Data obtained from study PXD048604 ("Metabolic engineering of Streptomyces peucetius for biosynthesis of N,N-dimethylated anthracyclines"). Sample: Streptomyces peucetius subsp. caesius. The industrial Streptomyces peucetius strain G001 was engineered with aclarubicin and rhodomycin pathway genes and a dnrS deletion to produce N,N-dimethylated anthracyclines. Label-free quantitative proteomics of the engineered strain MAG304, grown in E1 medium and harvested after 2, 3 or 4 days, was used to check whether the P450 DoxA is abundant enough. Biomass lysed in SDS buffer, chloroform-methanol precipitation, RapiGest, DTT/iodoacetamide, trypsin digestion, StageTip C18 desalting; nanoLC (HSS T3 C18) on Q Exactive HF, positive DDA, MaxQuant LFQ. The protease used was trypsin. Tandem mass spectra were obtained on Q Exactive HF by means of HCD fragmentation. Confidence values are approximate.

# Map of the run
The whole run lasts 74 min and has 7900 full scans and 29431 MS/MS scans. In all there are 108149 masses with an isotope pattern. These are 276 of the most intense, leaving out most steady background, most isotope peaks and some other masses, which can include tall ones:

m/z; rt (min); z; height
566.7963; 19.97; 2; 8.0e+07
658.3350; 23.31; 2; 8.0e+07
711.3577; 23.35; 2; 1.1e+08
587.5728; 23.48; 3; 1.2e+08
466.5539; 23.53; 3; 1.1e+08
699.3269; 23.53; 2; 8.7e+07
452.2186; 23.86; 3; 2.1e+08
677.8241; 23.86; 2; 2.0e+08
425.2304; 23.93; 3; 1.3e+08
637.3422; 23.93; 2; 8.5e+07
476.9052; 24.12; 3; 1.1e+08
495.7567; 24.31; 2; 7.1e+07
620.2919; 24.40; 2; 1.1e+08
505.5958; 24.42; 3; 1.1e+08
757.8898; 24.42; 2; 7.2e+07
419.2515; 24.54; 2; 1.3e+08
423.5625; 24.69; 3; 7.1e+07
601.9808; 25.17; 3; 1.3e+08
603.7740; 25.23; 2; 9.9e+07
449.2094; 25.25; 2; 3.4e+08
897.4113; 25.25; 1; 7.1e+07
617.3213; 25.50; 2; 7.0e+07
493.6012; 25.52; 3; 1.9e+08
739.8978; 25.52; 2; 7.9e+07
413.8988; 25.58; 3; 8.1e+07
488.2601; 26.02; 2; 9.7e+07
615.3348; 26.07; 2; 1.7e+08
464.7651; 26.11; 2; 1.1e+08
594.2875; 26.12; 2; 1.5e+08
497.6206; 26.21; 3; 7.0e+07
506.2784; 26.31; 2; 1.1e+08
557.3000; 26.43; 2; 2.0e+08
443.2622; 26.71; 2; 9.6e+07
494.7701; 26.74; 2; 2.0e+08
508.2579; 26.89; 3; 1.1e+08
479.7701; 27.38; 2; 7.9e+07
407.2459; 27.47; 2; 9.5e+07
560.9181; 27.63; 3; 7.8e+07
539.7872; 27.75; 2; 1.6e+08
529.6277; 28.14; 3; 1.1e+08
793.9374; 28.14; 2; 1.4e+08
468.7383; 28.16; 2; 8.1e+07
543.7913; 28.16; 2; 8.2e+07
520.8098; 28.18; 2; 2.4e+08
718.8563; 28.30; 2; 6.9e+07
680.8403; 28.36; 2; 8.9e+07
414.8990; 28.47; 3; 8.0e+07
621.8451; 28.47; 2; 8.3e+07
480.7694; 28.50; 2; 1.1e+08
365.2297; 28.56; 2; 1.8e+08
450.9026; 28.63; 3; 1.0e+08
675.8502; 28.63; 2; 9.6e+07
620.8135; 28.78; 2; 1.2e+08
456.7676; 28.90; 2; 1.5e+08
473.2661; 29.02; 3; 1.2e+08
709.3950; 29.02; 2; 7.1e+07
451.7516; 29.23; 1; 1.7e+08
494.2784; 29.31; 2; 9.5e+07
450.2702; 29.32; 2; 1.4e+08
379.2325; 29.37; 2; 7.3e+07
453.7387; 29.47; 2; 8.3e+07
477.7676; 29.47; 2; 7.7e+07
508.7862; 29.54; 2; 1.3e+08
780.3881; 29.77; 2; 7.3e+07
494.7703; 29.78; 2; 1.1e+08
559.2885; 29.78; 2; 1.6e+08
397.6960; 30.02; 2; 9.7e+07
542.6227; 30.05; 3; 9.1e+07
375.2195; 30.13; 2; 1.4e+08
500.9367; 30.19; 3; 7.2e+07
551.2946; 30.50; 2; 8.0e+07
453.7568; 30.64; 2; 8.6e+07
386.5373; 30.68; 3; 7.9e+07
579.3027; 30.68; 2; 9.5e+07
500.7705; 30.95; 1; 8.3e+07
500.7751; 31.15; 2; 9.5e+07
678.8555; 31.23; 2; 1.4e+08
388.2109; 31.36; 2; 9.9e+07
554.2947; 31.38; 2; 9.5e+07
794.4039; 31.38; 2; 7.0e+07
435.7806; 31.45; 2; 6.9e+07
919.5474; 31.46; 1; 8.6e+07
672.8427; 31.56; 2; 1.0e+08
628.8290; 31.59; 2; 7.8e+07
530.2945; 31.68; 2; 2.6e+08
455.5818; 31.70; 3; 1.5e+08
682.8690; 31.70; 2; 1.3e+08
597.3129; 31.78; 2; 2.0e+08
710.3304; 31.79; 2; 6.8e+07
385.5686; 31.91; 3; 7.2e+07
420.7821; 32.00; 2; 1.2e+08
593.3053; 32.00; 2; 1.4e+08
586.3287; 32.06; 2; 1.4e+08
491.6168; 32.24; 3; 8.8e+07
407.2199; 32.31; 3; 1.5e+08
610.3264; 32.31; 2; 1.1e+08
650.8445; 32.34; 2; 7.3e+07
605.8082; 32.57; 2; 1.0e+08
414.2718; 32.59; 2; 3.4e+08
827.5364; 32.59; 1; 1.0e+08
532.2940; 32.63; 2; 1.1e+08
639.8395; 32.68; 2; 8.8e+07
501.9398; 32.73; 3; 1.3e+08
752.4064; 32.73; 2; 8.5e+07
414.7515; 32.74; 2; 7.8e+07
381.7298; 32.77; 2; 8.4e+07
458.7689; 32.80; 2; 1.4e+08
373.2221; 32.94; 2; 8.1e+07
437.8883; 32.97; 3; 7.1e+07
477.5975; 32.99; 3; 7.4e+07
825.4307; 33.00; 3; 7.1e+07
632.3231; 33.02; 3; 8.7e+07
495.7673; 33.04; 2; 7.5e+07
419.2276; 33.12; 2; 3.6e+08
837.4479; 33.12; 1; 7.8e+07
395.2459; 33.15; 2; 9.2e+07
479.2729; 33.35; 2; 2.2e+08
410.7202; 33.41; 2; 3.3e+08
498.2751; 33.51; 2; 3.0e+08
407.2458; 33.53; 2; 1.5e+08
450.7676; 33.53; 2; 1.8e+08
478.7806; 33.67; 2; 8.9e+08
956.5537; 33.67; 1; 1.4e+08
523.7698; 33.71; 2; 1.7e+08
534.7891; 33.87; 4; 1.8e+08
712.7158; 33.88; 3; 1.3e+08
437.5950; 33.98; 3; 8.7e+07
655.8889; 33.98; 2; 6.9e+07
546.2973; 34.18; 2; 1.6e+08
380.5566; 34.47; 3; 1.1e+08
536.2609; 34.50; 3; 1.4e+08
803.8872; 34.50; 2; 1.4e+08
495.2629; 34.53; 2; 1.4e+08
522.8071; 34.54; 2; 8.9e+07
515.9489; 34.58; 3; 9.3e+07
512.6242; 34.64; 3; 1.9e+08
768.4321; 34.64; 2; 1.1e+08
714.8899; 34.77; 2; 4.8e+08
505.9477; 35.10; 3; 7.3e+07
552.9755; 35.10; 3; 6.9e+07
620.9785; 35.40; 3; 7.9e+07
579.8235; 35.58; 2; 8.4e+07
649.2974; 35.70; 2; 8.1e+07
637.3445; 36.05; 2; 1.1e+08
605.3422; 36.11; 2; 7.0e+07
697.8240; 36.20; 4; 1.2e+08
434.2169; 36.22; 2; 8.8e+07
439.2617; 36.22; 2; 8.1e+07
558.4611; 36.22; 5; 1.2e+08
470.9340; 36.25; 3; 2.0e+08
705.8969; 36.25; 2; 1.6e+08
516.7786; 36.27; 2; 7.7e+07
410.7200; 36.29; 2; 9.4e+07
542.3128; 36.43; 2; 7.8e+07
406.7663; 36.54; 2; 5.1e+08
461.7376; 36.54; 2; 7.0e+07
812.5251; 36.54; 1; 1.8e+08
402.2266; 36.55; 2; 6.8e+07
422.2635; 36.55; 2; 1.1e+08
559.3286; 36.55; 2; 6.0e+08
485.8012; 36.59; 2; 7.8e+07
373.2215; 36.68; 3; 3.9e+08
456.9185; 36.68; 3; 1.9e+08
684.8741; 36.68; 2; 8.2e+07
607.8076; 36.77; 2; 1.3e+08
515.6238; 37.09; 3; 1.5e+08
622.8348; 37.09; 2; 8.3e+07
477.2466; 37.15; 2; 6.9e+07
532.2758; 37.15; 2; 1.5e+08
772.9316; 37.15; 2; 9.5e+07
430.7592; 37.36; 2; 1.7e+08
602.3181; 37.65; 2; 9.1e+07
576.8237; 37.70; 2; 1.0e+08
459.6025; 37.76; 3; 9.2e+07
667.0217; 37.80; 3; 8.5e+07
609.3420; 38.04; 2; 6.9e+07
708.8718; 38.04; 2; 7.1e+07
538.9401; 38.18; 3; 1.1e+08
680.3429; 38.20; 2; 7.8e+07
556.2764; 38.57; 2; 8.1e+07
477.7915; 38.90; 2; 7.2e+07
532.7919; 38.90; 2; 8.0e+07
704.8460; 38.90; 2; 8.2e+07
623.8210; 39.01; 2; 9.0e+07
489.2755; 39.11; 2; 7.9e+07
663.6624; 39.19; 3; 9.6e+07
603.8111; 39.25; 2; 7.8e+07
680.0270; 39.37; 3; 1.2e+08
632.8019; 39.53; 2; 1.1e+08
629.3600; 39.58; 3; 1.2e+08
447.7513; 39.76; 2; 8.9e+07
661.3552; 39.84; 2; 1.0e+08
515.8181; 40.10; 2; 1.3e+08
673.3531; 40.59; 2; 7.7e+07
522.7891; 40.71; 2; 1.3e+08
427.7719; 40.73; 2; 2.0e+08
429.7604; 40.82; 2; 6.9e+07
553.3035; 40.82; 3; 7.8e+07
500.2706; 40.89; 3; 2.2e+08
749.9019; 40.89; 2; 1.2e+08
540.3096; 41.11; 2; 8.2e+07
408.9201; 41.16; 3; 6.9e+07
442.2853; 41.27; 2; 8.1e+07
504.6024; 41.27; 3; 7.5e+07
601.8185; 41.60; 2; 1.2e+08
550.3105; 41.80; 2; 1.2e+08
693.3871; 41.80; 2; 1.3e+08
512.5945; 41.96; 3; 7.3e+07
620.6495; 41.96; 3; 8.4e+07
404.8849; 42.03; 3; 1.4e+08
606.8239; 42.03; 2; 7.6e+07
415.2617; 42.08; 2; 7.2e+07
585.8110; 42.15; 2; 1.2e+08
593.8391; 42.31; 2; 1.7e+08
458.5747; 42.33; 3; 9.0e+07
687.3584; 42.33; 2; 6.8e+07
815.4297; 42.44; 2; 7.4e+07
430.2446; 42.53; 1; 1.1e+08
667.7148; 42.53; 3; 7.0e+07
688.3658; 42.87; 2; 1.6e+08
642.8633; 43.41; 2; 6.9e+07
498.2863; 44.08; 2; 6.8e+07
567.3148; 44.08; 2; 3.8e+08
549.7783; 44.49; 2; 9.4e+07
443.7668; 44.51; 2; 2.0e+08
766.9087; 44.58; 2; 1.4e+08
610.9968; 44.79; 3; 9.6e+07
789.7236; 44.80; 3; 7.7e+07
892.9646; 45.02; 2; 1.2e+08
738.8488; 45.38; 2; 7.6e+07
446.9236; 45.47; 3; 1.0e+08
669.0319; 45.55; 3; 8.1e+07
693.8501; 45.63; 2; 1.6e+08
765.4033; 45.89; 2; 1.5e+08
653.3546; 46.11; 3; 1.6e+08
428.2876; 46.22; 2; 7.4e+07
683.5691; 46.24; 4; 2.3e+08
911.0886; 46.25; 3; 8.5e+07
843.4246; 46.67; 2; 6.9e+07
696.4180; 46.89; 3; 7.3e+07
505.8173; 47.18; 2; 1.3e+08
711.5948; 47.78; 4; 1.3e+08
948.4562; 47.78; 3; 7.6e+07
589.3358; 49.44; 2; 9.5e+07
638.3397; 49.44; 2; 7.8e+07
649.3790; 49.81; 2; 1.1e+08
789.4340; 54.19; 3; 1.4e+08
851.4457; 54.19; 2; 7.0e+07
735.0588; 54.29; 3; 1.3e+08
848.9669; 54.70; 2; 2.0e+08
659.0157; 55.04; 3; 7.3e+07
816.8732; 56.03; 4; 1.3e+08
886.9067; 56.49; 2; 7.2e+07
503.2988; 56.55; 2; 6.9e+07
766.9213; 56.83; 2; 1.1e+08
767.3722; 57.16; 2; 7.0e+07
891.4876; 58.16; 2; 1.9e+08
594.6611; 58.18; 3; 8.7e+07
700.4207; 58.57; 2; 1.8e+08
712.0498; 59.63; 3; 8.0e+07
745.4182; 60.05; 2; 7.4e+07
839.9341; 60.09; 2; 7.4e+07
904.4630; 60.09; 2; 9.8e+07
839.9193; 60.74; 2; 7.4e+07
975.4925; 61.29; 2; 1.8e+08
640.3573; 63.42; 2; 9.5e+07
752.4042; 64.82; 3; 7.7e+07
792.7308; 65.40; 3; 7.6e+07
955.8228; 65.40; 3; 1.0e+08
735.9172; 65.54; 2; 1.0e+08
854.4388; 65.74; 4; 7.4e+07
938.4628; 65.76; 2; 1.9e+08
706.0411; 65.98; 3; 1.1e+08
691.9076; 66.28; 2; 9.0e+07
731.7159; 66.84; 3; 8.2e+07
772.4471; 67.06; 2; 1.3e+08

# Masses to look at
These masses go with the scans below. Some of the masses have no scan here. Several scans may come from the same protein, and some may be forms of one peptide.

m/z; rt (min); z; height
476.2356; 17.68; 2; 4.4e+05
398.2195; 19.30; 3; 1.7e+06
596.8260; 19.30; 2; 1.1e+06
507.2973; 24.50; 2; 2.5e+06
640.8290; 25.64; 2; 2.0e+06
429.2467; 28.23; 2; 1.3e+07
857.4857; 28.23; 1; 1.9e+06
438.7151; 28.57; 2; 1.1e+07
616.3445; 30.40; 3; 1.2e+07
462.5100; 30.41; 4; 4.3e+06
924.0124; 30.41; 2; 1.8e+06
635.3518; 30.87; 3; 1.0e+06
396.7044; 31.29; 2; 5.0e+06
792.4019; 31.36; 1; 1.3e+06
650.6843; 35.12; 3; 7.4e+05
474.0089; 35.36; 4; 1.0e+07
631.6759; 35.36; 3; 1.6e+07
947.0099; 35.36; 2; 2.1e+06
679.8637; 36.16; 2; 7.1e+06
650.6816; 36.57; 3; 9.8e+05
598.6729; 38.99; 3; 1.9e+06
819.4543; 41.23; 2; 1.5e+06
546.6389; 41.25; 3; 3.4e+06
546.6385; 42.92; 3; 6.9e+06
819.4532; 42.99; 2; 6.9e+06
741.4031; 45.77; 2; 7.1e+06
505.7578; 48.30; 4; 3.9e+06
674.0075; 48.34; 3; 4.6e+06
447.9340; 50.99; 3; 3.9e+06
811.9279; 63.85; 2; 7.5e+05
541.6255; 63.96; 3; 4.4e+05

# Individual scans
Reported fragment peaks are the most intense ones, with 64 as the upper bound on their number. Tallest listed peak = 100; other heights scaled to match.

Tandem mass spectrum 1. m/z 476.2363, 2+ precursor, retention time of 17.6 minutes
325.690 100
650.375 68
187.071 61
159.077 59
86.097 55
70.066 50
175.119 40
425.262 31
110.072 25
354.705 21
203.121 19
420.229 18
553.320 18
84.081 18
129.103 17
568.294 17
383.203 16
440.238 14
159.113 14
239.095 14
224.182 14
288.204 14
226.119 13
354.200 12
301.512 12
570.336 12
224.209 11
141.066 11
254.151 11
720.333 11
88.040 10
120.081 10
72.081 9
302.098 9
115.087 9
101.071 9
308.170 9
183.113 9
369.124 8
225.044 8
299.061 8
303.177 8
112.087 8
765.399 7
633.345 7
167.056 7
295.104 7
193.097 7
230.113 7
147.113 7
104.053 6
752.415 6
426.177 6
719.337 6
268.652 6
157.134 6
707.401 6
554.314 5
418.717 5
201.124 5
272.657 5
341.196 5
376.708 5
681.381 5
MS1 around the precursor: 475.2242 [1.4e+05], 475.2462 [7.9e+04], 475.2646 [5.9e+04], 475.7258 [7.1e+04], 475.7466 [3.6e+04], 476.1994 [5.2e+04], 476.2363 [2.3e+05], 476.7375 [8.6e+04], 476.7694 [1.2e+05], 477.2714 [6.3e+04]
Assigned peaks:
mz,ion
175.119,y1 +R
288.204,y2 +L
425.262,y3 +H
553.320,y4 +Q
650.375,y5 +P
325.690,y5^2
765.399,y6 +D
383.203,y6^2
418.717,y7^2 +A
187.071,b2 +DA
302.098,b3 +D
268.652,y4-NH3^2
633.345,y5-NH3
88.040,a1
159.077,a2
226.119,internal PQ
70.066,P immonium
86.097,L/I immonium
101.071,Q immonium
110.072,H immonium
112.087,R-NH3 immonium
Peptide matches:
1. DADPQHLR (confidence 99%)
Source protein: Phosphoenolpyruvate carboxylase (ppc, A0ABY6I6E5)
Probable co-eluting peptide: SLAAGIHGAR, 2+, precursor 476.77. Ions: b2 201.124, y3 303.177, y4 440.238, y7 681.381, y8 752.415

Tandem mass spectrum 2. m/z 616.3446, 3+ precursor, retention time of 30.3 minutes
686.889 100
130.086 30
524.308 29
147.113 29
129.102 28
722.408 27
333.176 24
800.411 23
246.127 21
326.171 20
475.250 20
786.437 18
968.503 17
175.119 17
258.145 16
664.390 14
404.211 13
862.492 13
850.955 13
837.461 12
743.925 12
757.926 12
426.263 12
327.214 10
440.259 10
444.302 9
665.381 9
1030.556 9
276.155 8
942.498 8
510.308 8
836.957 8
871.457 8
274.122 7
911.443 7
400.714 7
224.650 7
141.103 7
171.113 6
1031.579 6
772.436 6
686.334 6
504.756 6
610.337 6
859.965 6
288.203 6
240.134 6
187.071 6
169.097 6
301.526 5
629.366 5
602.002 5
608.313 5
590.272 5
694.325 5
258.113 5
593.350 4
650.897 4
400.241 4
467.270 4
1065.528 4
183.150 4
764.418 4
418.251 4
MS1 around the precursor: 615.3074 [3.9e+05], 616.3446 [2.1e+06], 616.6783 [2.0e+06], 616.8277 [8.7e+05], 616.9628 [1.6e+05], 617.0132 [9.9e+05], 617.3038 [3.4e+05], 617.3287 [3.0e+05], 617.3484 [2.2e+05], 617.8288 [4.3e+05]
Assigned peaks:
mz,ion
147.113,y1 +K
276.155,y2 +E
333.176,y3 +G
404.211,y4 +A
475.250,y5 +A
590.272,y6 +D
800.411,y8 +PL
400.714,y8^2
871.457,y9 +A
968.503,y10 +P
400.241,b3 +SRR
440.259,b8^2
524.308,b10^2 +PA
629.366,b12^2 +PL
686.889,b13^2 +D
722.408,b14^2 +A
757.926,b15^2 +A
786.437,b16^2 +G
850.955,b17^2 +E
129.102,y1-H2O
130.086,y1-NH3
258.145,y2-H2O
686.334,y7-NH3
593.350,b5-NH3
664.390,b6-NH3
862.492,b8-NH3
610.337,precursor-H2O^3
141.103,internal AP-CO
169.097,internal AP
187.071,internal DA
326.171,internal PLD
Peptide matches:
1. SRRPLAPTPAPLDAAGEK (confidence 99%)
Source protein: Phosphoenolpyruvate carboxylase (ppc, A0ABY6I6E5)

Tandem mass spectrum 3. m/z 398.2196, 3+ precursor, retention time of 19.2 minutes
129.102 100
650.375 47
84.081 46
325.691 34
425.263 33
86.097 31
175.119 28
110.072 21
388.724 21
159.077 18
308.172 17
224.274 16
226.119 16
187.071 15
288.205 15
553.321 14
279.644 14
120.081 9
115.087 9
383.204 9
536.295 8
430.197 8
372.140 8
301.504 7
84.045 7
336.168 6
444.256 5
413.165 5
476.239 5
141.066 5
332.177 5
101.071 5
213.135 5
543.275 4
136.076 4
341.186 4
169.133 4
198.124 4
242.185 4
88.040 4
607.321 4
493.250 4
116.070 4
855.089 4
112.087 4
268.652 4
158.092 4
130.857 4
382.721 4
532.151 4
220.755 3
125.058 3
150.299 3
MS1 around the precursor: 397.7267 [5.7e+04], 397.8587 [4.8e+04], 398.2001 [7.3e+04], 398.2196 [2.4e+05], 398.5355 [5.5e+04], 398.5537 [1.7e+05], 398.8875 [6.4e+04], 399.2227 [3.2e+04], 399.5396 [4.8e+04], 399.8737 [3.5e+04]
Against scan 1, the neutral mass is about 241.18 Da heavier. Shared peaks include that scan's y1, y2, y3, y4, y5, y5^2 and y6^2. Shifted by that mass: that scan's b3 to 543.275 (b5 here).
Assigned peaks:
mz,ion
175.119,y1 +R
288.205,y2 +L
425.263,y3 +H
213.135,y3^2
553.321,y4 +Q
650.375,y5 +P
325.691,y5^2
383.204,y6^2 +D
476.239,y8^2 +DA
242.185,b2 +LK
543.275,b5 +DAD
158.092,y1-NH3
536.295,y4-NH3
268.652,y4-NH3^2
430.197,internal KDAD
84.045,Q-NH3 immonium
84.081,K-NH3 immonium
86.097,L/I immonium
88.040,D immonium
101.071,Q immonium
110.072,H immonium
112.087,R-NH3 immonium
Peptide matches:
1. LKDADPQHLR (confidence 98%)
Source protein: Phosphoenolpyruvate carboxylase (ppc, A0ABY6I6E5)

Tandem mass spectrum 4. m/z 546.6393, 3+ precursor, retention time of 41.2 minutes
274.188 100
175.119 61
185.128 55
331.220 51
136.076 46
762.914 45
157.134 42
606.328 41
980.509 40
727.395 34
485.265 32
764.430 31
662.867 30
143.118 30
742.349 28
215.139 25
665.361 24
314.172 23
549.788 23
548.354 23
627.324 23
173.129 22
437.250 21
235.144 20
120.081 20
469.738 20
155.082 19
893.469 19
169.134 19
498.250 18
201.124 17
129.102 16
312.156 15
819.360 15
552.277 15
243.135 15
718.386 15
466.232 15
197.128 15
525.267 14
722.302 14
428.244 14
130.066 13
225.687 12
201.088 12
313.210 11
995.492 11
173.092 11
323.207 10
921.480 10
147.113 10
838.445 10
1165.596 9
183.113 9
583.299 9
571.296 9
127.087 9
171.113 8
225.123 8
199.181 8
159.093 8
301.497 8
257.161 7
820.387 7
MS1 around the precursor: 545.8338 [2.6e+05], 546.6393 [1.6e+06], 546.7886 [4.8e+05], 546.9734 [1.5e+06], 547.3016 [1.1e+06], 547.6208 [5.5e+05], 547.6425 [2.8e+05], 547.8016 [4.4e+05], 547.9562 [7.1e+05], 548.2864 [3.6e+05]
Assigned peaks:
mz,ion
175.119,y1 +R
331.220,y2 +R
428.244,y8^2
485.265,y9^2 +N
549.788,y10^2 +E
606.328,y11^2 +L
662.867,y12^2 +L
727.395,y13^2 +E
762.914,y14^2 +A
185.128,b2 +IA
314.172,b3 +E
313.210,y2-H2O
571.296,y5-NH3
838.445,y8-NH3
718.386,y13-H2O^2
157.134,a2
525.267,internal PGIAAD
Peptide matches:
1. IAELLENPGIAADRR (confidence 99%)
Source protein: Phosphoenolpyruvate carboxylase (ppc, A0ABY6I6E5)

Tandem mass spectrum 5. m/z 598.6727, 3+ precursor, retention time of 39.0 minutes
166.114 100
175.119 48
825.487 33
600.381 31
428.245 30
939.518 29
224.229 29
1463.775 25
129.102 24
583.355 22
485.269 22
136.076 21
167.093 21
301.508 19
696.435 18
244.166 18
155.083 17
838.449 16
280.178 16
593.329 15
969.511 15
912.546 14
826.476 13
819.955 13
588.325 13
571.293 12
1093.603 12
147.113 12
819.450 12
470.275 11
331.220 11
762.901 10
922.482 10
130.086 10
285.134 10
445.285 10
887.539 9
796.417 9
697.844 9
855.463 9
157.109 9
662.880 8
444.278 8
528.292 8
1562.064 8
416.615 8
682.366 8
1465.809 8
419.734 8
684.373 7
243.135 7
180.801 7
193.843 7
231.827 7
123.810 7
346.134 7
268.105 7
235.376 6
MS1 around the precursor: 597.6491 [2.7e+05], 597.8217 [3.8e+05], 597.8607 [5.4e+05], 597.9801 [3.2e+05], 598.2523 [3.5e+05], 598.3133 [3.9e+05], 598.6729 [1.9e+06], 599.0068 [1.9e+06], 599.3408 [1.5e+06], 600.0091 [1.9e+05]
Compared with scan 4, the neutral mass is about 156.10 Da heavier. The peaks in common include that scan's y1, y2, y8^2, y9^2, y12^2 and y14^2. Shifted by that mass: scan 4's b3 to 470.275 (b4 here).
Assigned peaks:
mz,ion
175.119,y1 +R
331.220,y2 +R
166.114,y2^2
588.325,y5 +AAD
855.463,y8 +PGI
428.245,y8^2
969.511,y9 +N
485.269,y9^2
662.880,y12^2 +LLE
762.901,y14^2 +AE
819.450,y15^2 +I
470.275,b4
583.355,b5 +L
696.435,b6 +L
825.487,b7 +E
939.518,b8 +N
1093.603,b10 +PG
1463.775,b14
157.109,y1-H2O
571.293,y5-NH3
684.373,y6-NH3
838.449,y8-NH3
419.734,y8-NH3^2
922.482,b8-NH3
155.083,internal PG
243.135,internal EL
819.955,y15^2+i
Peptide matches:
1. RIAELLENPGIAADRR (confidence 99%)
Source protein: Phosphoenolpyruvate carboxylase (ppc, A0ABY6I6E5)

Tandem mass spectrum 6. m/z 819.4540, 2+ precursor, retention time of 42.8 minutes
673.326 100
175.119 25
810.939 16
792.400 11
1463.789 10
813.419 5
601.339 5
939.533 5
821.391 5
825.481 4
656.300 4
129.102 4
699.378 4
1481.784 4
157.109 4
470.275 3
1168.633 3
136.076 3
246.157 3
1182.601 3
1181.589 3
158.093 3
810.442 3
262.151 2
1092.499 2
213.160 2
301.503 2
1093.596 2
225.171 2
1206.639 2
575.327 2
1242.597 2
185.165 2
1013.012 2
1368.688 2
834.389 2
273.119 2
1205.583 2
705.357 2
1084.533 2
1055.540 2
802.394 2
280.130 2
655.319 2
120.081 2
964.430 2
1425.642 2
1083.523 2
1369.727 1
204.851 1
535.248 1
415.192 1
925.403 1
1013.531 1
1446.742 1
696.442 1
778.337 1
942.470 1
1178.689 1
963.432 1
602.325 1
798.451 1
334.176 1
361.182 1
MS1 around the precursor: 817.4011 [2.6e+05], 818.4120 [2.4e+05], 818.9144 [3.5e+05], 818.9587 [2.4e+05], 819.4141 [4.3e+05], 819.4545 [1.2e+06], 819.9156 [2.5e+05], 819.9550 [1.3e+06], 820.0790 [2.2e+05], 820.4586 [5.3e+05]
Relative to scan 5, the neutral mass is about 156.10 Da lighter. Recurring here: scan 5's b4, b6, b7, b8, b10, b14 and y1. Moved by the same mass: that scan's y9 to 813.419 (y8 here).
Assigned peaks:
mz,ion
175.119,y1 +R
361.182,y3 +AD
602.325,y6 +GIA
699.378,y7 +P
813.419,y8 +N
942.470,y9 +E
1055.540,y10 +L
1168.633,y11 +L
1368.688,y13 +AE
1481.784,y14 +I
470.275,b4
696.442,b6 +LL
825.481,b7 +E
939.533,b8 +N
1093.596,b10 +PG
1463.789,b14
157.109,y1-H2O
158.093,y1-NH3
273.119,y2-NH3
415.192,y4-NH3
1446.742,b14-NH3
810.442,precursor-H2O^2
810.939,precursor-NH3^2
Peptide matches:
1. RIAELLENPGIAADR (confidence 99%)
Source protein: Phosphoenolpyruvate carboxylase (ppc, A0ABY6I6E5)

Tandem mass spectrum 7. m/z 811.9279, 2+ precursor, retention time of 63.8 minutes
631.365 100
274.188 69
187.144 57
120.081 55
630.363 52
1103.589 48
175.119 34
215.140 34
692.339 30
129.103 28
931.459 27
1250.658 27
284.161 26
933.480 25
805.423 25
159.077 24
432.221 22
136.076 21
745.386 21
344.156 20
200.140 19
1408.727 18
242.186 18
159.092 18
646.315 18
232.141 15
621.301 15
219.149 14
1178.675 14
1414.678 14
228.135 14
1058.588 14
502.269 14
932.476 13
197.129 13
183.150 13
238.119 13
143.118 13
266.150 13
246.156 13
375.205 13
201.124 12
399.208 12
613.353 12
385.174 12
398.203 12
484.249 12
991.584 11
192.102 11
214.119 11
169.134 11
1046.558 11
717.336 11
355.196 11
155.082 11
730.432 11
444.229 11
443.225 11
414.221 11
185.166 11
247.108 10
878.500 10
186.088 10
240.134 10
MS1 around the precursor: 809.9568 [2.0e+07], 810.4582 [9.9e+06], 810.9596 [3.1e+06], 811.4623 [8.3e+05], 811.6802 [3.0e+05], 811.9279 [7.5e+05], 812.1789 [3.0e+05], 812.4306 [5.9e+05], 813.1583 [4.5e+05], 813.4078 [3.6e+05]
Assigned peaks:
mz,ion
175.119,y1 +R
274.188,y2 +V
621.301,y5 +TMD
692.339,y6 +A
805.423,y7 +L
933.480,y8 +Q
1046.558,y9 +L
1250.658,y11 +FG
1408.727,y13 +SA
215.140,b2 +TL
197.129,b2-H2O
284.161,b3-H2O
355.196,b4-H2O
502.269,b5-H2O
187.144,a2
120.081,F immonium
Peptide matches:
1. TLSAFGLQLATMDVR (confidence 90%)
Source protein: Phosphoenolpyruvate carboxylase (ppc, A0ABY6I6E5)

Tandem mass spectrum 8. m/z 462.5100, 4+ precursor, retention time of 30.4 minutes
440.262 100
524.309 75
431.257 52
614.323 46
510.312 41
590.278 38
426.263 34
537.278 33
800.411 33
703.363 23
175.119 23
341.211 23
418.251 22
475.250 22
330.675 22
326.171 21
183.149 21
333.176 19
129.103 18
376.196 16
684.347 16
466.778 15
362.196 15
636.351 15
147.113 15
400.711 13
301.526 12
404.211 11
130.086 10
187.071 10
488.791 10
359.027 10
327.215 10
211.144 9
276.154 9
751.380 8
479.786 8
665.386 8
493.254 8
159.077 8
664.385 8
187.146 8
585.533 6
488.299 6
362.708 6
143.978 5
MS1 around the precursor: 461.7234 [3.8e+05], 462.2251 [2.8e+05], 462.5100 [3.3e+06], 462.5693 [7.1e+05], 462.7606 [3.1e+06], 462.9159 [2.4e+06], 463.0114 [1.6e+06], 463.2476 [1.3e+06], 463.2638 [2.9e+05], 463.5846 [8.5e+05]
The same neutral mass as scan 2, in a different charge state and at about the same time. Shared peaks include that scan's y1, y2, y3, y4, y5, y6, y8 and y8^2.
Assigned peaks:
mz,ion
147.113,y1 +K
276.154,y2 +E
333.176,y3 +G
404.211,y4 +A
475.250,y5 +A
590.278,y6 +D
703.363,y7 +L
800.411,y8 +P
400.711,y8^2
341.211,b6^2
440.262,b8^2 +PT
488.791,b9^2 +P
524.309,b10^2 +A
129.103,y1-H2O
130.086,y1-NH3
664.385,b6-NH3
431.257,b8-H2O^2
479.786,b9-H2O^2
159.077,internal DA-CO
183.149,internal PL-CO
187.071,internal DA
211.144,internal PL
326.171,internal PLD
Peptide matches:
1. SRRPLAPTPAPLDAAGEK (confidence 99%)
Source protein: Phosphoenolpyruvate carboxylase (ppc, A0ABY6I6E5)
Probable co-eluting peptide: RTDALGHVTFGGR, 3+, precursor 462.91. Ions: y1 175.119, y5 537.278, b6 614.323, y6 636.351, b7 751.380

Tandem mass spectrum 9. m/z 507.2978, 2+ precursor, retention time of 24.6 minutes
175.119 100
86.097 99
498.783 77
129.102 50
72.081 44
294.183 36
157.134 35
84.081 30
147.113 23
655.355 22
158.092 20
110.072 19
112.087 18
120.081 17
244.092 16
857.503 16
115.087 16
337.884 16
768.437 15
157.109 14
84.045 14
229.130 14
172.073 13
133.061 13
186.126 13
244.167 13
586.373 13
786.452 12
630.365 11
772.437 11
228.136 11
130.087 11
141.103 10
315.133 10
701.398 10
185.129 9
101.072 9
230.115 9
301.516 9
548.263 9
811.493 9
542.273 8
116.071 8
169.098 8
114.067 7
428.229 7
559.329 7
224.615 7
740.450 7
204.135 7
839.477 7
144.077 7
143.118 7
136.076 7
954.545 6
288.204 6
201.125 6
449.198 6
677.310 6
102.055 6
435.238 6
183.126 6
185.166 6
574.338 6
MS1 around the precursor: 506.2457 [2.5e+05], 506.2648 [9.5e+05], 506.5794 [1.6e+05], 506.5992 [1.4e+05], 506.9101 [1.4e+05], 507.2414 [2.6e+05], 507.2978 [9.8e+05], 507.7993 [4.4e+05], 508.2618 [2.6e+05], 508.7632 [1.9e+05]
Assigned peaks:
mz,ion
175.119,y1 +R
586.373,y6
786.452,y8 +AE
857.503,y9 +A
428.229,b4
542.273,b6 +GG
655.355,b7 +L
768.437,b8 +L
839.477,b9 +A
157.109,y1-H2O
158.092,y1-NH3
229.130,y2-NH3
740.450,a8
498.783,precursor-NH3^2
228.136,internal GGL
84.045,E-H2O immonium
86.097,L/I immonium
102.055,E immonium
112.087,R-NH3 immonium
Peptide matches:
1. RAAEGGLLAR (confidence 99%)
Source protein: Phosphoenolpyruvate carboxylase (ppc, A0ABY6I6E5)
Probable co-eluting peptide: DQAAAAAELR, 2+, precursor 508.26. Ions: b2 244.092, y2 288.204, b3 315.133, y6 630.365, y7 701.398, y8 772.437

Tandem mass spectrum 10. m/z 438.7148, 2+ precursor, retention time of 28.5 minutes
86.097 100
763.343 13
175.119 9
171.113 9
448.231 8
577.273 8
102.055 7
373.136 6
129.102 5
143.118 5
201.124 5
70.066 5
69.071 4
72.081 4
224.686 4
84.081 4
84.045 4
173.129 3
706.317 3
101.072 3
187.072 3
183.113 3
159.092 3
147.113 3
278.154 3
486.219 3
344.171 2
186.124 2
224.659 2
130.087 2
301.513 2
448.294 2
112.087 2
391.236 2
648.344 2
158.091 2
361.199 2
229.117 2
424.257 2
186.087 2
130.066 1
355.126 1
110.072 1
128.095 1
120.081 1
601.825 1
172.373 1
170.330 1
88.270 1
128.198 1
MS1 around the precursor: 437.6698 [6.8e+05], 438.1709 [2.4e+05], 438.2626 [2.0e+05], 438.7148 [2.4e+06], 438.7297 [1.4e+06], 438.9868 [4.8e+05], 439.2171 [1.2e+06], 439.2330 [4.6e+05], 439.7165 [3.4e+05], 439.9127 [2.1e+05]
Assigned peaks:
mz,ion
175.119,y1 +R
361.199,y2 +W
448.231,y3 +S
577.273,y4 +E
706.317,y5 +E
763.343,y6 +G
171.113,b2 +LG
158.091,y1-NH3
344.171,y2-NH3
143.118,a2
187.072,internal GE
84.045,E-H2O immonium
86.097,L/I immonium
102.055,E immonium
112.087,R-NH3 immonium
159.092,W immonium
Peptide matches:
1. LGEESWR (confidence 99%)
Source protein: Phosphoenolpyruvate carboxylase (ppc, A0ABY6I6E5)

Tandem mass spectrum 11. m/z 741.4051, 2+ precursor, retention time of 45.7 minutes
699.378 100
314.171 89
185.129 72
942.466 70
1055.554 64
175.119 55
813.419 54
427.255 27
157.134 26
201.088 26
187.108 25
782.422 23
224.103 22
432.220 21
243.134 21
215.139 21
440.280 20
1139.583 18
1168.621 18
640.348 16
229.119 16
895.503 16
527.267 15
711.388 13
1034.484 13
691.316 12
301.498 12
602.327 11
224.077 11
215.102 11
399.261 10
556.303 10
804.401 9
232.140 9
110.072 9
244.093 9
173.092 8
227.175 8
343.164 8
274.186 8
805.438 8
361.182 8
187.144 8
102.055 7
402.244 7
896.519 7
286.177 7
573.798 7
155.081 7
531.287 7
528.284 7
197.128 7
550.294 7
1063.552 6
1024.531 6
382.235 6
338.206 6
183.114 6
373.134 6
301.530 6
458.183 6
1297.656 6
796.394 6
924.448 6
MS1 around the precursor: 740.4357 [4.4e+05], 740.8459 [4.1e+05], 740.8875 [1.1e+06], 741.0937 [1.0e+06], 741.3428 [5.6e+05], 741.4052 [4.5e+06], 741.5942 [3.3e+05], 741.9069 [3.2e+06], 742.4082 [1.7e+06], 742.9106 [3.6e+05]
Relative to scan 6, the neutral mass is about 156.10 Da lighter. Recurring here: scan 6's y1, y3, y6, y7, y8, y9, y10 and y11. Shifted by that mass: that scan's b4 to 314.171 (b3 here).
Assigned peaks:
mz,ion
175.119,y1 +R
361.182,y3 +AD
432.220,y4 +A
602.327,y6 +GI
699.378,y7 +P
813.419,y8 +N
942.466,y9 +E
1055.554,y10 +L
528.284,y10^2
1168.621,y11 +L
185.129,b2 +IA
314.171,b3 +E
427.255,b4 +L
796.394,y8-NH3
924.448,y9-H2O
157.134,a2
286.177,a3
399.261,a4
155.081,internal PG
173.092,internal AE-CO
201.088,internal AE
215.139,internal EL-CO
227.175,internal LL
243.134,internal EL
244.093,internal EN
102.055,E immonium
Peptide matches:
1. IAELLENPGIAADR (confidence 99%)
Source protein: Phosphoenolpyruvate carboxylase (ppc, A0ABY6I6E5)
Probable co-eluting peptide: DVQDEIAALSHQR, 2+, precursor 741.37. Ions: b2 215.102, y4 527.267, y5 640.348, y6 711.388, y7 782.422, y10 1139.583

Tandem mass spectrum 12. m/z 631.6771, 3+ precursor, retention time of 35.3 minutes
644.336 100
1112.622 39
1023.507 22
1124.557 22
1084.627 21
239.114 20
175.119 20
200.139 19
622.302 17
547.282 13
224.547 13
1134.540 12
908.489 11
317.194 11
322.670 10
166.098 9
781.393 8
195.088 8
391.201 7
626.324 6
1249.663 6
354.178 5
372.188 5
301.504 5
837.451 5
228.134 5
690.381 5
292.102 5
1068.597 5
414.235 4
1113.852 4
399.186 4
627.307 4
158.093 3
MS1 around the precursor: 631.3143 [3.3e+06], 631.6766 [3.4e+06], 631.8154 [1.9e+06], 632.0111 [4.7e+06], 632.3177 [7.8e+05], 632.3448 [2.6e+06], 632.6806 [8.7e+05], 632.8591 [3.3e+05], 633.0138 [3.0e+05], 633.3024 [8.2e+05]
Assigned peaks:
mz,ion
175.119,y1 +R
317.194,y3 +AA
547.282,y5 +TE
644.336,y6 +P
322.670,y6^2
781.393,y7 +H
391.201,y7^2
228.134,b2 +NL
1112.622,b10
1249.663,b11 +H
158.093,y1-NH3
626.324,y6-H2O
627.307,y6-NH3
200.139,a2
1084.627,a10
399.186,internal PTEA
Peptide matches:
1. NLNVRPVFTAHPTEAAR (confidence 90%)
Source protein: Phosphoenolpyruvate carboxylase (ppc, A0ABY6I6E5)

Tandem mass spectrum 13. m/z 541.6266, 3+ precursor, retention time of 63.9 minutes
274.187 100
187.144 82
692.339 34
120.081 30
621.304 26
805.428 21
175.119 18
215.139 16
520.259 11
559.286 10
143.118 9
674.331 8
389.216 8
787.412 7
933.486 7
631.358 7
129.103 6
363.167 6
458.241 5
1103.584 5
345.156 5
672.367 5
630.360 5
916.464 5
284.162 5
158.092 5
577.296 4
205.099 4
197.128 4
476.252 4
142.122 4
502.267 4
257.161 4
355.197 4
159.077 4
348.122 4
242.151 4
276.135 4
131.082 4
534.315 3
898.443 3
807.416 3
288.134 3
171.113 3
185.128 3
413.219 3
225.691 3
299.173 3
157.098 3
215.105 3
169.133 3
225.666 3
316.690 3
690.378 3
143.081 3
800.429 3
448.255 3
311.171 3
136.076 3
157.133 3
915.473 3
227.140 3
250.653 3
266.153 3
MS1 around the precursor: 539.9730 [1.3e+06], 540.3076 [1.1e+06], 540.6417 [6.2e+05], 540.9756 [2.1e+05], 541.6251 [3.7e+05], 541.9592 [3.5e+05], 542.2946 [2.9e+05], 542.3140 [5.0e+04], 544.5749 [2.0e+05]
Same neutral mass as scan 7, at another charge and at about the same time. Recurring here: scan 7's b2, y1, y2, y5, y6, y7 and y8.
Assigned peaks:
mz,ion
175.119,y1 +R
274.187,y2 +V
389.216,y3 +D
520.259,y4 +M
621.304,y5 +T
692.339,y6 +A
805.428,y7 +L
933.486,y8 +Q
1103.584,y10 +GL
215.139,b2 +TL
577.296,b6
690.378,b7 +L
158.092,y1-NH3
257.161,y2-NH3
674.331,y6-H2O
787.412,y7-H2O
915.473,y8-H2O
916.464,y8-NH3
458.241,y8-H2O^2
197.128,b2-H2O
284.162,b3-H2O
355.197,b4-H2O
502.267,b5-H2O
559.286,b6-H2O
672.367,b7-H2O
800.429,b8-H2O
187.144,a2
131.082,internal SA-CO
143.118,internal GL-CO
157.133,internal LA-CO
159.077,internal SA
171.113,internal GL
185.128,internal LA
205.099,internal FG
215.105,internal DV
242.151,internal LQ
276.135,internal AFG
299.173,internal GLQ
348.122,internal TMD
363.167,internal SAFG
120.081,F immonium
Peptide matches:
1. TLSAFGLQLATMDVR (confidence 99%)
Source protein: Phosphoenolpyruvate carboxylase (ppc, A0ABY6I6E5)

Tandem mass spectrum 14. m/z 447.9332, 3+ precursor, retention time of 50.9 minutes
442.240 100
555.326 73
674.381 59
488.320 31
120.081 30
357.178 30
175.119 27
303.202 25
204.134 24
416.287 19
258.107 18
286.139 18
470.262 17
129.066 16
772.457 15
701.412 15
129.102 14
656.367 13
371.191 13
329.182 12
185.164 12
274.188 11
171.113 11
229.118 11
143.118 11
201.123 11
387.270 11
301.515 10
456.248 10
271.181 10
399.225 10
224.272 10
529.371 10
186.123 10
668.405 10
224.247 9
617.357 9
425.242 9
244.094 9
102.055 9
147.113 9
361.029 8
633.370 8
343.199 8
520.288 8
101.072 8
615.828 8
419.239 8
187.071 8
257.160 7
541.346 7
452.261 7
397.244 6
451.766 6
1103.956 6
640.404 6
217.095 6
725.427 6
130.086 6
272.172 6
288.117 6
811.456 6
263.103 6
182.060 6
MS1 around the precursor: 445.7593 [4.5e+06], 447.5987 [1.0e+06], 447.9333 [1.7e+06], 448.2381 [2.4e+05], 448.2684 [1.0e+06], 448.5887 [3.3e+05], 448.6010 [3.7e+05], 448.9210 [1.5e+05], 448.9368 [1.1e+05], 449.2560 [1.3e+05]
Assigned peaks:
mz,ion
175.119,y1 +R
274.188,y2 +V
387.270,y3 +L
488.320,y4 +T
617.357,y5 +E
674.381,y6 +G
442.240,b4
555.326,b5 +L
668.405,b6 +L
725.427,b7 +G
257.160,y2-NH3
656.367,y6-H2O
329.182,y6-NH3^2
286.139,internal LGD
288.117,internal GET
399.225,internal LGDL
102.055,E immonium
Peptide matches:
1. RLGDLLGETLVR (confidence 70%)
2. IGAEVVAGDILVGK at M+1 (confidence 30%)
The evidence is split between these peptides.
Source protein: Phosphoenolpyruvate carboxylase (ppc, A0ABY6I6E5), if the peptide is right

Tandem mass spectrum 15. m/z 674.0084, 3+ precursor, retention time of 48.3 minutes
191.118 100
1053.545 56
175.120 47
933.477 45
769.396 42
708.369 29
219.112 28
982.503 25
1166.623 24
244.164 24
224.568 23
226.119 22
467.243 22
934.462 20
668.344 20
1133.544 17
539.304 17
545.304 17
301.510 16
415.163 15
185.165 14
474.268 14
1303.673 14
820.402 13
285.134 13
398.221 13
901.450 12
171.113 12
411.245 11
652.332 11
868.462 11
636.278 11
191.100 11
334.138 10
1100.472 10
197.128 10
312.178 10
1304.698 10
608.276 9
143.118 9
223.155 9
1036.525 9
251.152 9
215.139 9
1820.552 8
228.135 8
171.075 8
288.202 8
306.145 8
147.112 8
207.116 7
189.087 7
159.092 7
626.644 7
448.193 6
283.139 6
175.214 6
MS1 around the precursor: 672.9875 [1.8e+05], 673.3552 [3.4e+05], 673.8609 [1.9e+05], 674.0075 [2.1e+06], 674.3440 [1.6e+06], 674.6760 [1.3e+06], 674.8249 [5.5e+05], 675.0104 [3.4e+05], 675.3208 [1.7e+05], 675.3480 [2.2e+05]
Assigned peaks:
mz,ion
175.120,y1 +R
312.178,y2 +H
411.245,y3 +V
539.304,y4 +Q
668.344,y5 +E
769.396,y6 +T
868.462,y7 +V
982.503,y8 +N
1053.545,y9 +A
1166.623,y10 +L
1303.673,y11 +H
901.450,y15^2
219.112,b2 +AF
306.145,b3 +S
1036.525,y9-NH3
191.118,a2
171.075,internal ST-H2O
189.087,internal ST
223.155,internal HL-CO
228.135,internal QV
251.152,internal HL
285.134,internal FH
398.221,internal FHL
448.193,internal YFH
Peptide matches:
1. AFSTYFHLANVTEQVHR (confidence 99%)
Source protein: Phosphoenolpyruvate carboxylase (ppc, A0ABY6I6E5)

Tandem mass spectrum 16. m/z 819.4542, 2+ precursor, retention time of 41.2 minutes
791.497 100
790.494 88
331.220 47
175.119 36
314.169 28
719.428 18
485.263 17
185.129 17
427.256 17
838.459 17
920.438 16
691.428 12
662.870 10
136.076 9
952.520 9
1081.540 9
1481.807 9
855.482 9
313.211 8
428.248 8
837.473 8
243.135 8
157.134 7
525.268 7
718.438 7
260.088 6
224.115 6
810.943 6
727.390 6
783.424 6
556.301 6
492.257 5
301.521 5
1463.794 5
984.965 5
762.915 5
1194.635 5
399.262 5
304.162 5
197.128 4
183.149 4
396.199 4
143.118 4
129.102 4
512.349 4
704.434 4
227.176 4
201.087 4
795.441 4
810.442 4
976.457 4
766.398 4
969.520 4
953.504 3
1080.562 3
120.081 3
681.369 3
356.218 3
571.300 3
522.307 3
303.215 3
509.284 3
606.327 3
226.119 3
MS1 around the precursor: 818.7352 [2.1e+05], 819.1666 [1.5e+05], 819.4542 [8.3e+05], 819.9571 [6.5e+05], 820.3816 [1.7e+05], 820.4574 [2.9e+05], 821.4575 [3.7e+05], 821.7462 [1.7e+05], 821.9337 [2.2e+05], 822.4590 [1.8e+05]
The same neutral mass as scan 4, in a different charge state and at about the same time. Recurring here: that scan's y1, y2, y8^2, y9^2, y11^2, y12^2, y13^2 and y14^2.
Assigned peaks:
mz,ion
175.119,y1 +R
331.220,y2 +R
855.482,y8
428.248,y8^2
969.520,y9 +N
485.263,y9^2
606.327,y11^2 +LE
662.870,y12^2 +L
727.390,y13^2 +E
762.915,y14^2 +A
185.129,b2 +IA
314.169,b3 +E
427.256,b4 +L
783.424,b7 +LEN
1463.794,b14
313.211,y2-H2O
571.300,y5-NH3
837.473,y8-H2O
838.459,y8-NH3
1080.562,y10-H2O
1081.540,y10-NH3
1194.635,y11-NH3
766.398,b7-NH3
157.134,a2
399.262,a4
810.442,precursor-H2O^2
810.943,precursor-NH3^2
201.087,internal AE
227.176,internal LL
243.135,internal EL
356.218,internal ELL
525.268,internal PGIAAD
Peptide matches:
1. IAELLENPGIAADRR (confidence 99%)
Source protein: Phosphoenolpyruvate carboxylase (ppc, A0ABY6I6E5)

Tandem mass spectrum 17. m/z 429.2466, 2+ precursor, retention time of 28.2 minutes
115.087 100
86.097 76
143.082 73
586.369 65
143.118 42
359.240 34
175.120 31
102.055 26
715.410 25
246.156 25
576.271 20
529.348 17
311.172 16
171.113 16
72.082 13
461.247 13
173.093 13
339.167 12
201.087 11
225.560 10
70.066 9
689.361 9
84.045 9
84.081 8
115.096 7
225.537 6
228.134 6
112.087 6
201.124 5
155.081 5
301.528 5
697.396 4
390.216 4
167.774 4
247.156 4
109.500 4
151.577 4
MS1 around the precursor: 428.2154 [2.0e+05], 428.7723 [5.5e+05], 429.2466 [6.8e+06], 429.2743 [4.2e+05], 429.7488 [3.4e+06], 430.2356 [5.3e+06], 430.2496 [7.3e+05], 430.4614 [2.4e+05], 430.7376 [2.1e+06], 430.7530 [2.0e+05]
Assigned peaks:
mz,ion
175.120,y1 +R
246.156,y2 +A
359.240,y3 +L
529.348,y5 +GL
586.369,y6 +G
715.410,y7 +E
143.082,b2 +AA
697.396,y7-H2O
115.087,a2
143.118,internal GL-CO
171.113,internal GL
173.093,internal AE-CO
201.087,internal AE
228.134,internal GGL
84.045,E-H2O immonium
86.097,L/I immonium
102.055,E immonium
112.087,R-NH3 immonium
Peptide matches:
1. AAEGGLLAR (confidence 99%)
Source protein: Phosphoenolpyruvate carboxylase (ppc, A0ABY6I6E5)

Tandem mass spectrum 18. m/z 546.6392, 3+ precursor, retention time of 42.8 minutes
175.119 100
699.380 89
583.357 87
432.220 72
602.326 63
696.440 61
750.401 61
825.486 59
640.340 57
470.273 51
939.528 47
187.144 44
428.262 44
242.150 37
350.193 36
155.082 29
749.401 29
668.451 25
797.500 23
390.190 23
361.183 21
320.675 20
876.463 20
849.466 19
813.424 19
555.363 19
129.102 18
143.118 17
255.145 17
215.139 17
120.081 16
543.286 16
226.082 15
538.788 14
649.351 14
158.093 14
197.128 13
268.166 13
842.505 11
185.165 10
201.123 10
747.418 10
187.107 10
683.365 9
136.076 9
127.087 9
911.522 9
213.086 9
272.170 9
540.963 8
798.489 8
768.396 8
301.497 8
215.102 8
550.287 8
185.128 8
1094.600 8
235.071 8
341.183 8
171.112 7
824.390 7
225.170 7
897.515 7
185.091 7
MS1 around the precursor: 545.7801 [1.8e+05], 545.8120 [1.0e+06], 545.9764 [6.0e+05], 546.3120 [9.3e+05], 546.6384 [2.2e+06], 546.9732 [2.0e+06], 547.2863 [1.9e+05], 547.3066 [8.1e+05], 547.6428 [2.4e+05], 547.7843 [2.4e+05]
Same neutral mass as scan 6, in a different charge state and at about the same time. Recurring here: scan 6's b6, b7, b8, y1, y3, y6, y7 and y8.
Assigned peaks:
mz,ion
175.119,y1 +R
361.183,y3 +AD
432.220,y4 +A
602.326,y6 +GI
699.380,y7 +P
350.193,y7^2
813.424,y8 +N
470.273,b4
583.357,b5 +L
696.440,b6 +L
825.486,b7 +E
939.528,b8 +N
158.093,y1-NH3
640.340,y12-H2O^2
127.087,b2-NH3^2
538.788,b10-NH3^2
555.363,a5
668.451,a6
540.963,precursor-NH3^3
143.118,internal GI-CO
155.082,internal PG
171.112,internal GI
185.128,internal IA
242.150,internal GIA
268.166,internal PGI
Peptide matches:
1. RIAELLENPGIAADR (confidence 99%)
Source protein: Phosphoenolpyruvate carboxylase (ppc, A0ABY6I6E5)

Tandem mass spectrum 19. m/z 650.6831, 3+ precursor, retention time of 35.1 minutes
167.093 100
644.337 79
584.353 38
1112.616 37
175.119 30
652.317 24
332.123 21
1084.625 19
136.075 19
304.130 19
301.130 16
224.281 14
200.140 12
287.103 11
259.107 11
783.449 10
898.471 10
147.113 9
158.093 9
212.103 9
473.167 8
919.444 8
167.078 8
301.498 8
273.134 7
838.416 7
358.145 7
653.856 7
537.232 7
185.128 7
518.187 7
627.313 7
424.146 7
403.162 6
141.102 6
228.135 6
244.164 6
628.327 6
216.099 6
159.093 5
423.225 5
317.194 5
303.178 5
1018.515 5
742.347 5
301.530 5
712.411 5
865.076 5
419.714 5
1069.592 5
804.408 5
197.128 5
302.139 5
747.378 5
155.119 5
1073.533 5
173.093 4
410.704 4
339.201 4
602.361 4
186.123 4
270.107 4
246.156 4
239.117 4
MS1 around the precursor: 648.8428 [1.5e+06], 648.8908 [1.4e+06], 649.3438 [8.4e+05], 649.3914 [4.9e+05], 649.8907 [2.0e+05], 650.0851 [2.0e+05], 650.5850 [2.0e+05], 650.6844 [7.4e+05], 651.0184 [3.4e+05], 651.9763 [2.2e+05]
Assigned peaks:
mz,ion
175.119,y1 +R
246.156,y2 +A
317.194,y3 +A
644.337,y6 +PTE
838.416,y7 +H[+57.0215]
419.714,y7^2
228.135,b2 +NL
1112.616,b10
653.856,b11^2 +H[+57.0215]
158.093,y1-NH3
627.313,y6-NH3
410.704,y7-H2O^2
200.140,a2
1084.625,a10
Peptide matches:
1. NLNVRPVFTAH[+57.0215]PTEAAR (confidence 40%)
2. another sequence or form (confidence 60%)
Source protein: Phosphoenolpyruvate carboxylase (ppc, A0ABY6I6E5), if the peptide is right

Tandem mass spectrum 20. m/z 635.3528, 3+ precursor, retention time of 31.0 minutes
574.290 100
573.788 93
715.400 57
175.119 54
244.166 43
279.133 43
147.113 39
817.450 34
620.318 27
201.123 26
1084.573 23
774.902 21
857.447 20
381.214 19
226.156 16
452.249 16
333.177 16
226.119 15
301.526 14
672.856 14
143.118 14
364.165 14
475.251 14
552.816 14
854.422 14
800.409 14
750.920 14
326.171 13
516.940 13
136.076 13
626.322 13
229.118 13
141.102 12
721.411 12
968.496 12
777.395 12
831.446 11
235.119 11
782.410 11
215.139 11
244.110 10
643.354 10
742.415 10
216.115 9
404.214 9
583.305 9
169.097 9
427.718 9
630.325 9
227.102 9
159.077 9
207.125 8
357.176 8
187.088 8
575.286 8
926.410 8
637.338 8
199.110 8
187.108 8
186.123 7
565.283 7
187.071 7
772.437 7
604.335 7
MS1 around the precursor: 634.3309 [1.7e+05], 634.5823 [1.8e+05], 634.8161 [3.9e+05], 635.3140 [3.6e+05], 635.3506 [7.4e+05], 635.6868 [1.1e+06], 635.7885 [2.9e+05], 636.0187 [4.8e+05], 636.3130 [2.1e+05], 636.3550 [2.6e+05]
Assigned peaks: none
Peptide matches: unassigned

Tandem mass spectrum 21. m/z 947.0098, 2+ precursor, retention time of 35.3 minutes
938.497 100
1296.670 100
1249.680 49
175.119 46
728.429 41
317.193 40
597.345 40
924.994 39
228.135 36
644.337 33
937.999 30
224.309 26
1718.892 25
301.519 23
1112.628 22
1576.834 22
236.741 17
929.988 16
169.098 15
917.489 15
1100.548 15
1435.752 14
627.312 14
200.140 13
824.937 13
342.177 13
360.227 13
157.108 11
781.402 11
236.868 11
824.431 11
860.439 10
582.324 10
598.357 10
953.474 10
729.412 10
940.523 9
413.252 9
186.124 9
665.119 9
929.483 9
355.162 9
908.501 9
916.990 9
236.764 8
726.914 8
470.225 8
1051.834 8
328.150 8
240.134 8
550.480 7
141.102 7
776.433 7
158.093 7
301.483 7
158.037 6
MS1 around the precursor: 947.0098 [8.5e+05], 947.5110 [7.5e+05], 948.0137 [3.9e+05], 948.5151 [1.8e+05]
Same neutral mass as scan 12, in a different charge state and at about the same time. The peaks in common include scan 12's b2, b10, b11, y1, y3, y6 and y7.
Assigned peaks:
mz,ion
175.119,y1 +R
317.193,y3 +AA
644.337,y6 +PTE
781.402,y7 +H
953.474,y9 +TA
1100.548,y10 +F
1296.670,y12 +PV
776.433,y14^2 +VR
228.135,b2 +NL
342.177,b3 +N
597.345,b5 +VR
940.523,b8 +PVF
1112.628,b10 +TA
1249.680,b11 +H
1576.834,b14 +PTE
824.431,b15^2 +A
1718.892,b16 +A
157.108,y1-H2O
158.093,y1-NH3
627.312,y6-NH3
1435.752,y13-NH3
824.937,y15-NH3^2
200.140,a2
937.999,precursor-H2O^2
938.497,precursor-NH3^2
328.150,internal PTE
470.225,internal PTEAA
Peptide matches:
1. NLNVRPVFTAHPTEAAR (confidence 99%)
Source protein: Phosphoenolpyruvate carboxylase (ppc, A0ABY6I6E5)

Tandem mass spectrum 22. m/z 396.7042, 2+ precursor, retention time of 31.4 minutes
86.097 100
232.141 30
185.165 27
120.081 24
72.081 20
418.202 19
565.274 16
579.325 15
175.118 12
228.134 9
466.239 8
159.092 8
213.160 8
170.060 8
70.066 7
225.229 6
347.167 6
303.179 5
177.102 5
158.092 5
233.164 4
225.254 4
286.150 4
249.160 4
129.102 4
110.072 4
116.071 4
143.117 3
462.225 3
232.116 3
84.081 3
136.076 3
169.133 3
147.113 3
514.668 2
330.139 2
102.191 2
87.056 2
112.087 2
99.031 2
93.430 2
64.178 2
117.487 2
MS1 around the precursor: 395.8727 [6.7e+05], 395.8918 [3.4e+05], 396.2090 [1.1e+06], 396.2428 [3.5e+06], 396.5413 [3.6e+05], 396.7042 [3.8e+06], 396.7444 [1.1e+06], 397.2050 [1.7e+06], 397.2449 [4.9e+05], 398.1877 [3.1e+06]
Assigned peaks:
mz,ion
175.118,y1 +R
232.141,y2 +G
347.167,y3 +D
418.202,y4 +A
565.274,y5 +F
228.134,b3 +GGL
158.092,y1-NH3
330.139,y3-NH3
87.056,a2
86.097,L/I immonium
112.087,R-NH3 immonium
120.081,F immonium
Peptide matches:
1. GGLFADGR (confidence 99%)
Source protein: Phosphoenolpyruvate carboxylase (ppc, A0ABY6I6E5)

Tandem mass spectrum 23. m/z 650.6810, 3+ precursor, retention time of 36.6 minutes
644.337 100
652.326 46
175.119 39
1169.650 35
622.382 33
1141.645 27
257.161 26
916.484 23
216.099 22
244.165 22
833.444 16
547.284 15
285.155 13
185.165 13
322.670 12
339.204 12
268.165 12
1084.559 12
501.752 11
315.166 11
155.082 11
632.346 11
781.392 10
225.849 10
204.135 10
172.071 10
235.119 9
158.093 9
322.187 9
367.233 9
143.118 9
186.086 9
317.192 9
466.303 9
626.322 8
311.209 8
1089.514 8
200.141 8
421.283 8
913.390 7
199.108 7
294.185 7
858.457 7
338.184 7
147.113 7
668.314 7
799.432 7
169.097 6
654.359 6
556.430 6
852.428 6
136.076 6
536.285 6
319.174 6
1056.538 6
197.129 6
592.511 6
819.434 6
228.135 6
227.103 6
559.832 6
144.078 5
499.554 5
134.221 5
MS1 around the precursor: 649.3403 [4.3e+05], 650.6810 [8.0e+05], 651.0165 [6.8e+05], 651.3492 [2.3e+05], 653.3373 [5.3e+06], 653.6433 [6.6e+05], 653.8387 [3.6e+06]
Against scan 12, the neutral mass is about 57.01 Da heavier. The peaks in common include that scan's y1, y3, y5, y6, y6^2 and y7. Moved by the same mass: that scan's b10 to 1169.650.
Assigned peaks:
mz,ion
175.119,y1 +R
317.192,y3 +AA
547.284,y5 +TE
644.337,y6 +P
322.670,y6^2
781.392,y7 +H
852.428,y8 +A
833.444,y15^2
172.071,b1 +[+57.0215]-N
285.155,b2 +L
654.359,b5 +NVR
1169.650,b10
158.093,y1-NH3
626.322,y6-H2O
319.174,b5-NH3^2
144.078,a1
257.161,a2
1141.645,a10
Peptide matches:
1. [+57.0215]-NLNVRPVFTAHPTEAAR (confidence 90%)
Source protein: Phosphoenolpyruvate carboxylase (ppc, A0ABY6I6E5)

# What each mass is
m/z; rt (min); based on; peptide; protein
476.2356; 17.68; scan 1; DADPQHLR; ppc
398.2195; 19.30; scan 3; LKDADPQHLR; ppc
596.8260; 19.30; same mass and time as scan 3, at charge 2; LKDADPQHLR; ppc
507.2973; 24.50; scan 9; RAAEGGLLAR; ppc
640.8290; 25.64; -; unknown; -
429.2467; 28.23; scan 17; AAEGGLLAR; ppc
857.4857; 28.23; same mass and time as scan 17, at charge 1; AAEGGLLAR; ppc
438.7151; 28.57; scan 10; LGEESWR; ppc
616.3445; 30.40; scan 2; SRRPLAPTPAPLDAAGEK; ppc
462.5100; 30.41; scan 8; SRRPLAPTPAPLDAAGEK; ppc
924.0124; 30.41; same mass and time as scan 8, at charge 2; SRRPLAPTPAPLDAAGEK; ppc
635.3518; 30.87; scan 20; unknown; -
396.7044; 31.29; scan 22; GGLFADGR; ppc
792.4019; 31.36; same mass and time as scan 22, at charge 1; GGLFADGR; ppc
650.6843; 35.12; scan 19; NLNVRPVFTAH[+57.0215]PTEAAR (only a guess); ppc, if the peptide is right
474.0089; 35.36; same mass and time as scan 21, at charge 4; NLNVRPVFTAHPTEAAR; ppc
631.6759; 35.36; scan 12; NLNVRPVFTAHPTEAAR; ppc
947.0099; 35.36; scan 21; NLNVRPVFTAHPTEAAR; ppc
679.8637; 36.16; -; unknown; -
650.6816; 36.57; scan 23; [+57.0215]-NLNVRPVFTAHPTEAAR; ppc
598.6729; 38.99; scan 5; RIAELLENPGIAADRR; ppc
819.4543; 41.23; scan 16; IAELLENPGIAADRR; ppc
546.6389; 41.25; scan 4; IAELLENPGIAADRR; ppc
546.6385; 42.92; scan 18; RIAELLENPGIAADR; ppc
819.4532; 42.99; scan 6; RIAELLENPGIAADR; ppc
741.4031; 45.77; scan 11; IAELLENPGIAADR; ppc
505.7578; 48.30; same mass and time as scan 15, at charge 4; AFSTYFHLANVTEQVHR; ppc
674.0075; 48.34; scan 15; AFSTYFHLANVTEQVHR; ppc
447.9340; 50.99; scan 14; RLGDLLGETLVR (uncertain); ppc, if the peptide is right
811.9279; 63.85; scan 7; TLSAFGLQLATMDVR; ppc
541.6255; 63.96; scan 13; TLSAFGLQLATMDVR; ppc

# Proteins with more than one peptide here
- Scans 1, 2, 3, 4, 5, 6, 7, 8, 9, 10, 11, 12, 13, 15, 16, 17, 18, 21, 22 and 23: 14 peptides of Phosphoenolpyruvate carboxylase (ppc, A0ABY6I6E5). These scans cover residues 73-89, 97-106, 111-120, 125-141, 150-165, 374-381, 388-402, 419-425 and 444-461 of its 909 residues. Scans 14 and 19 may belong here too.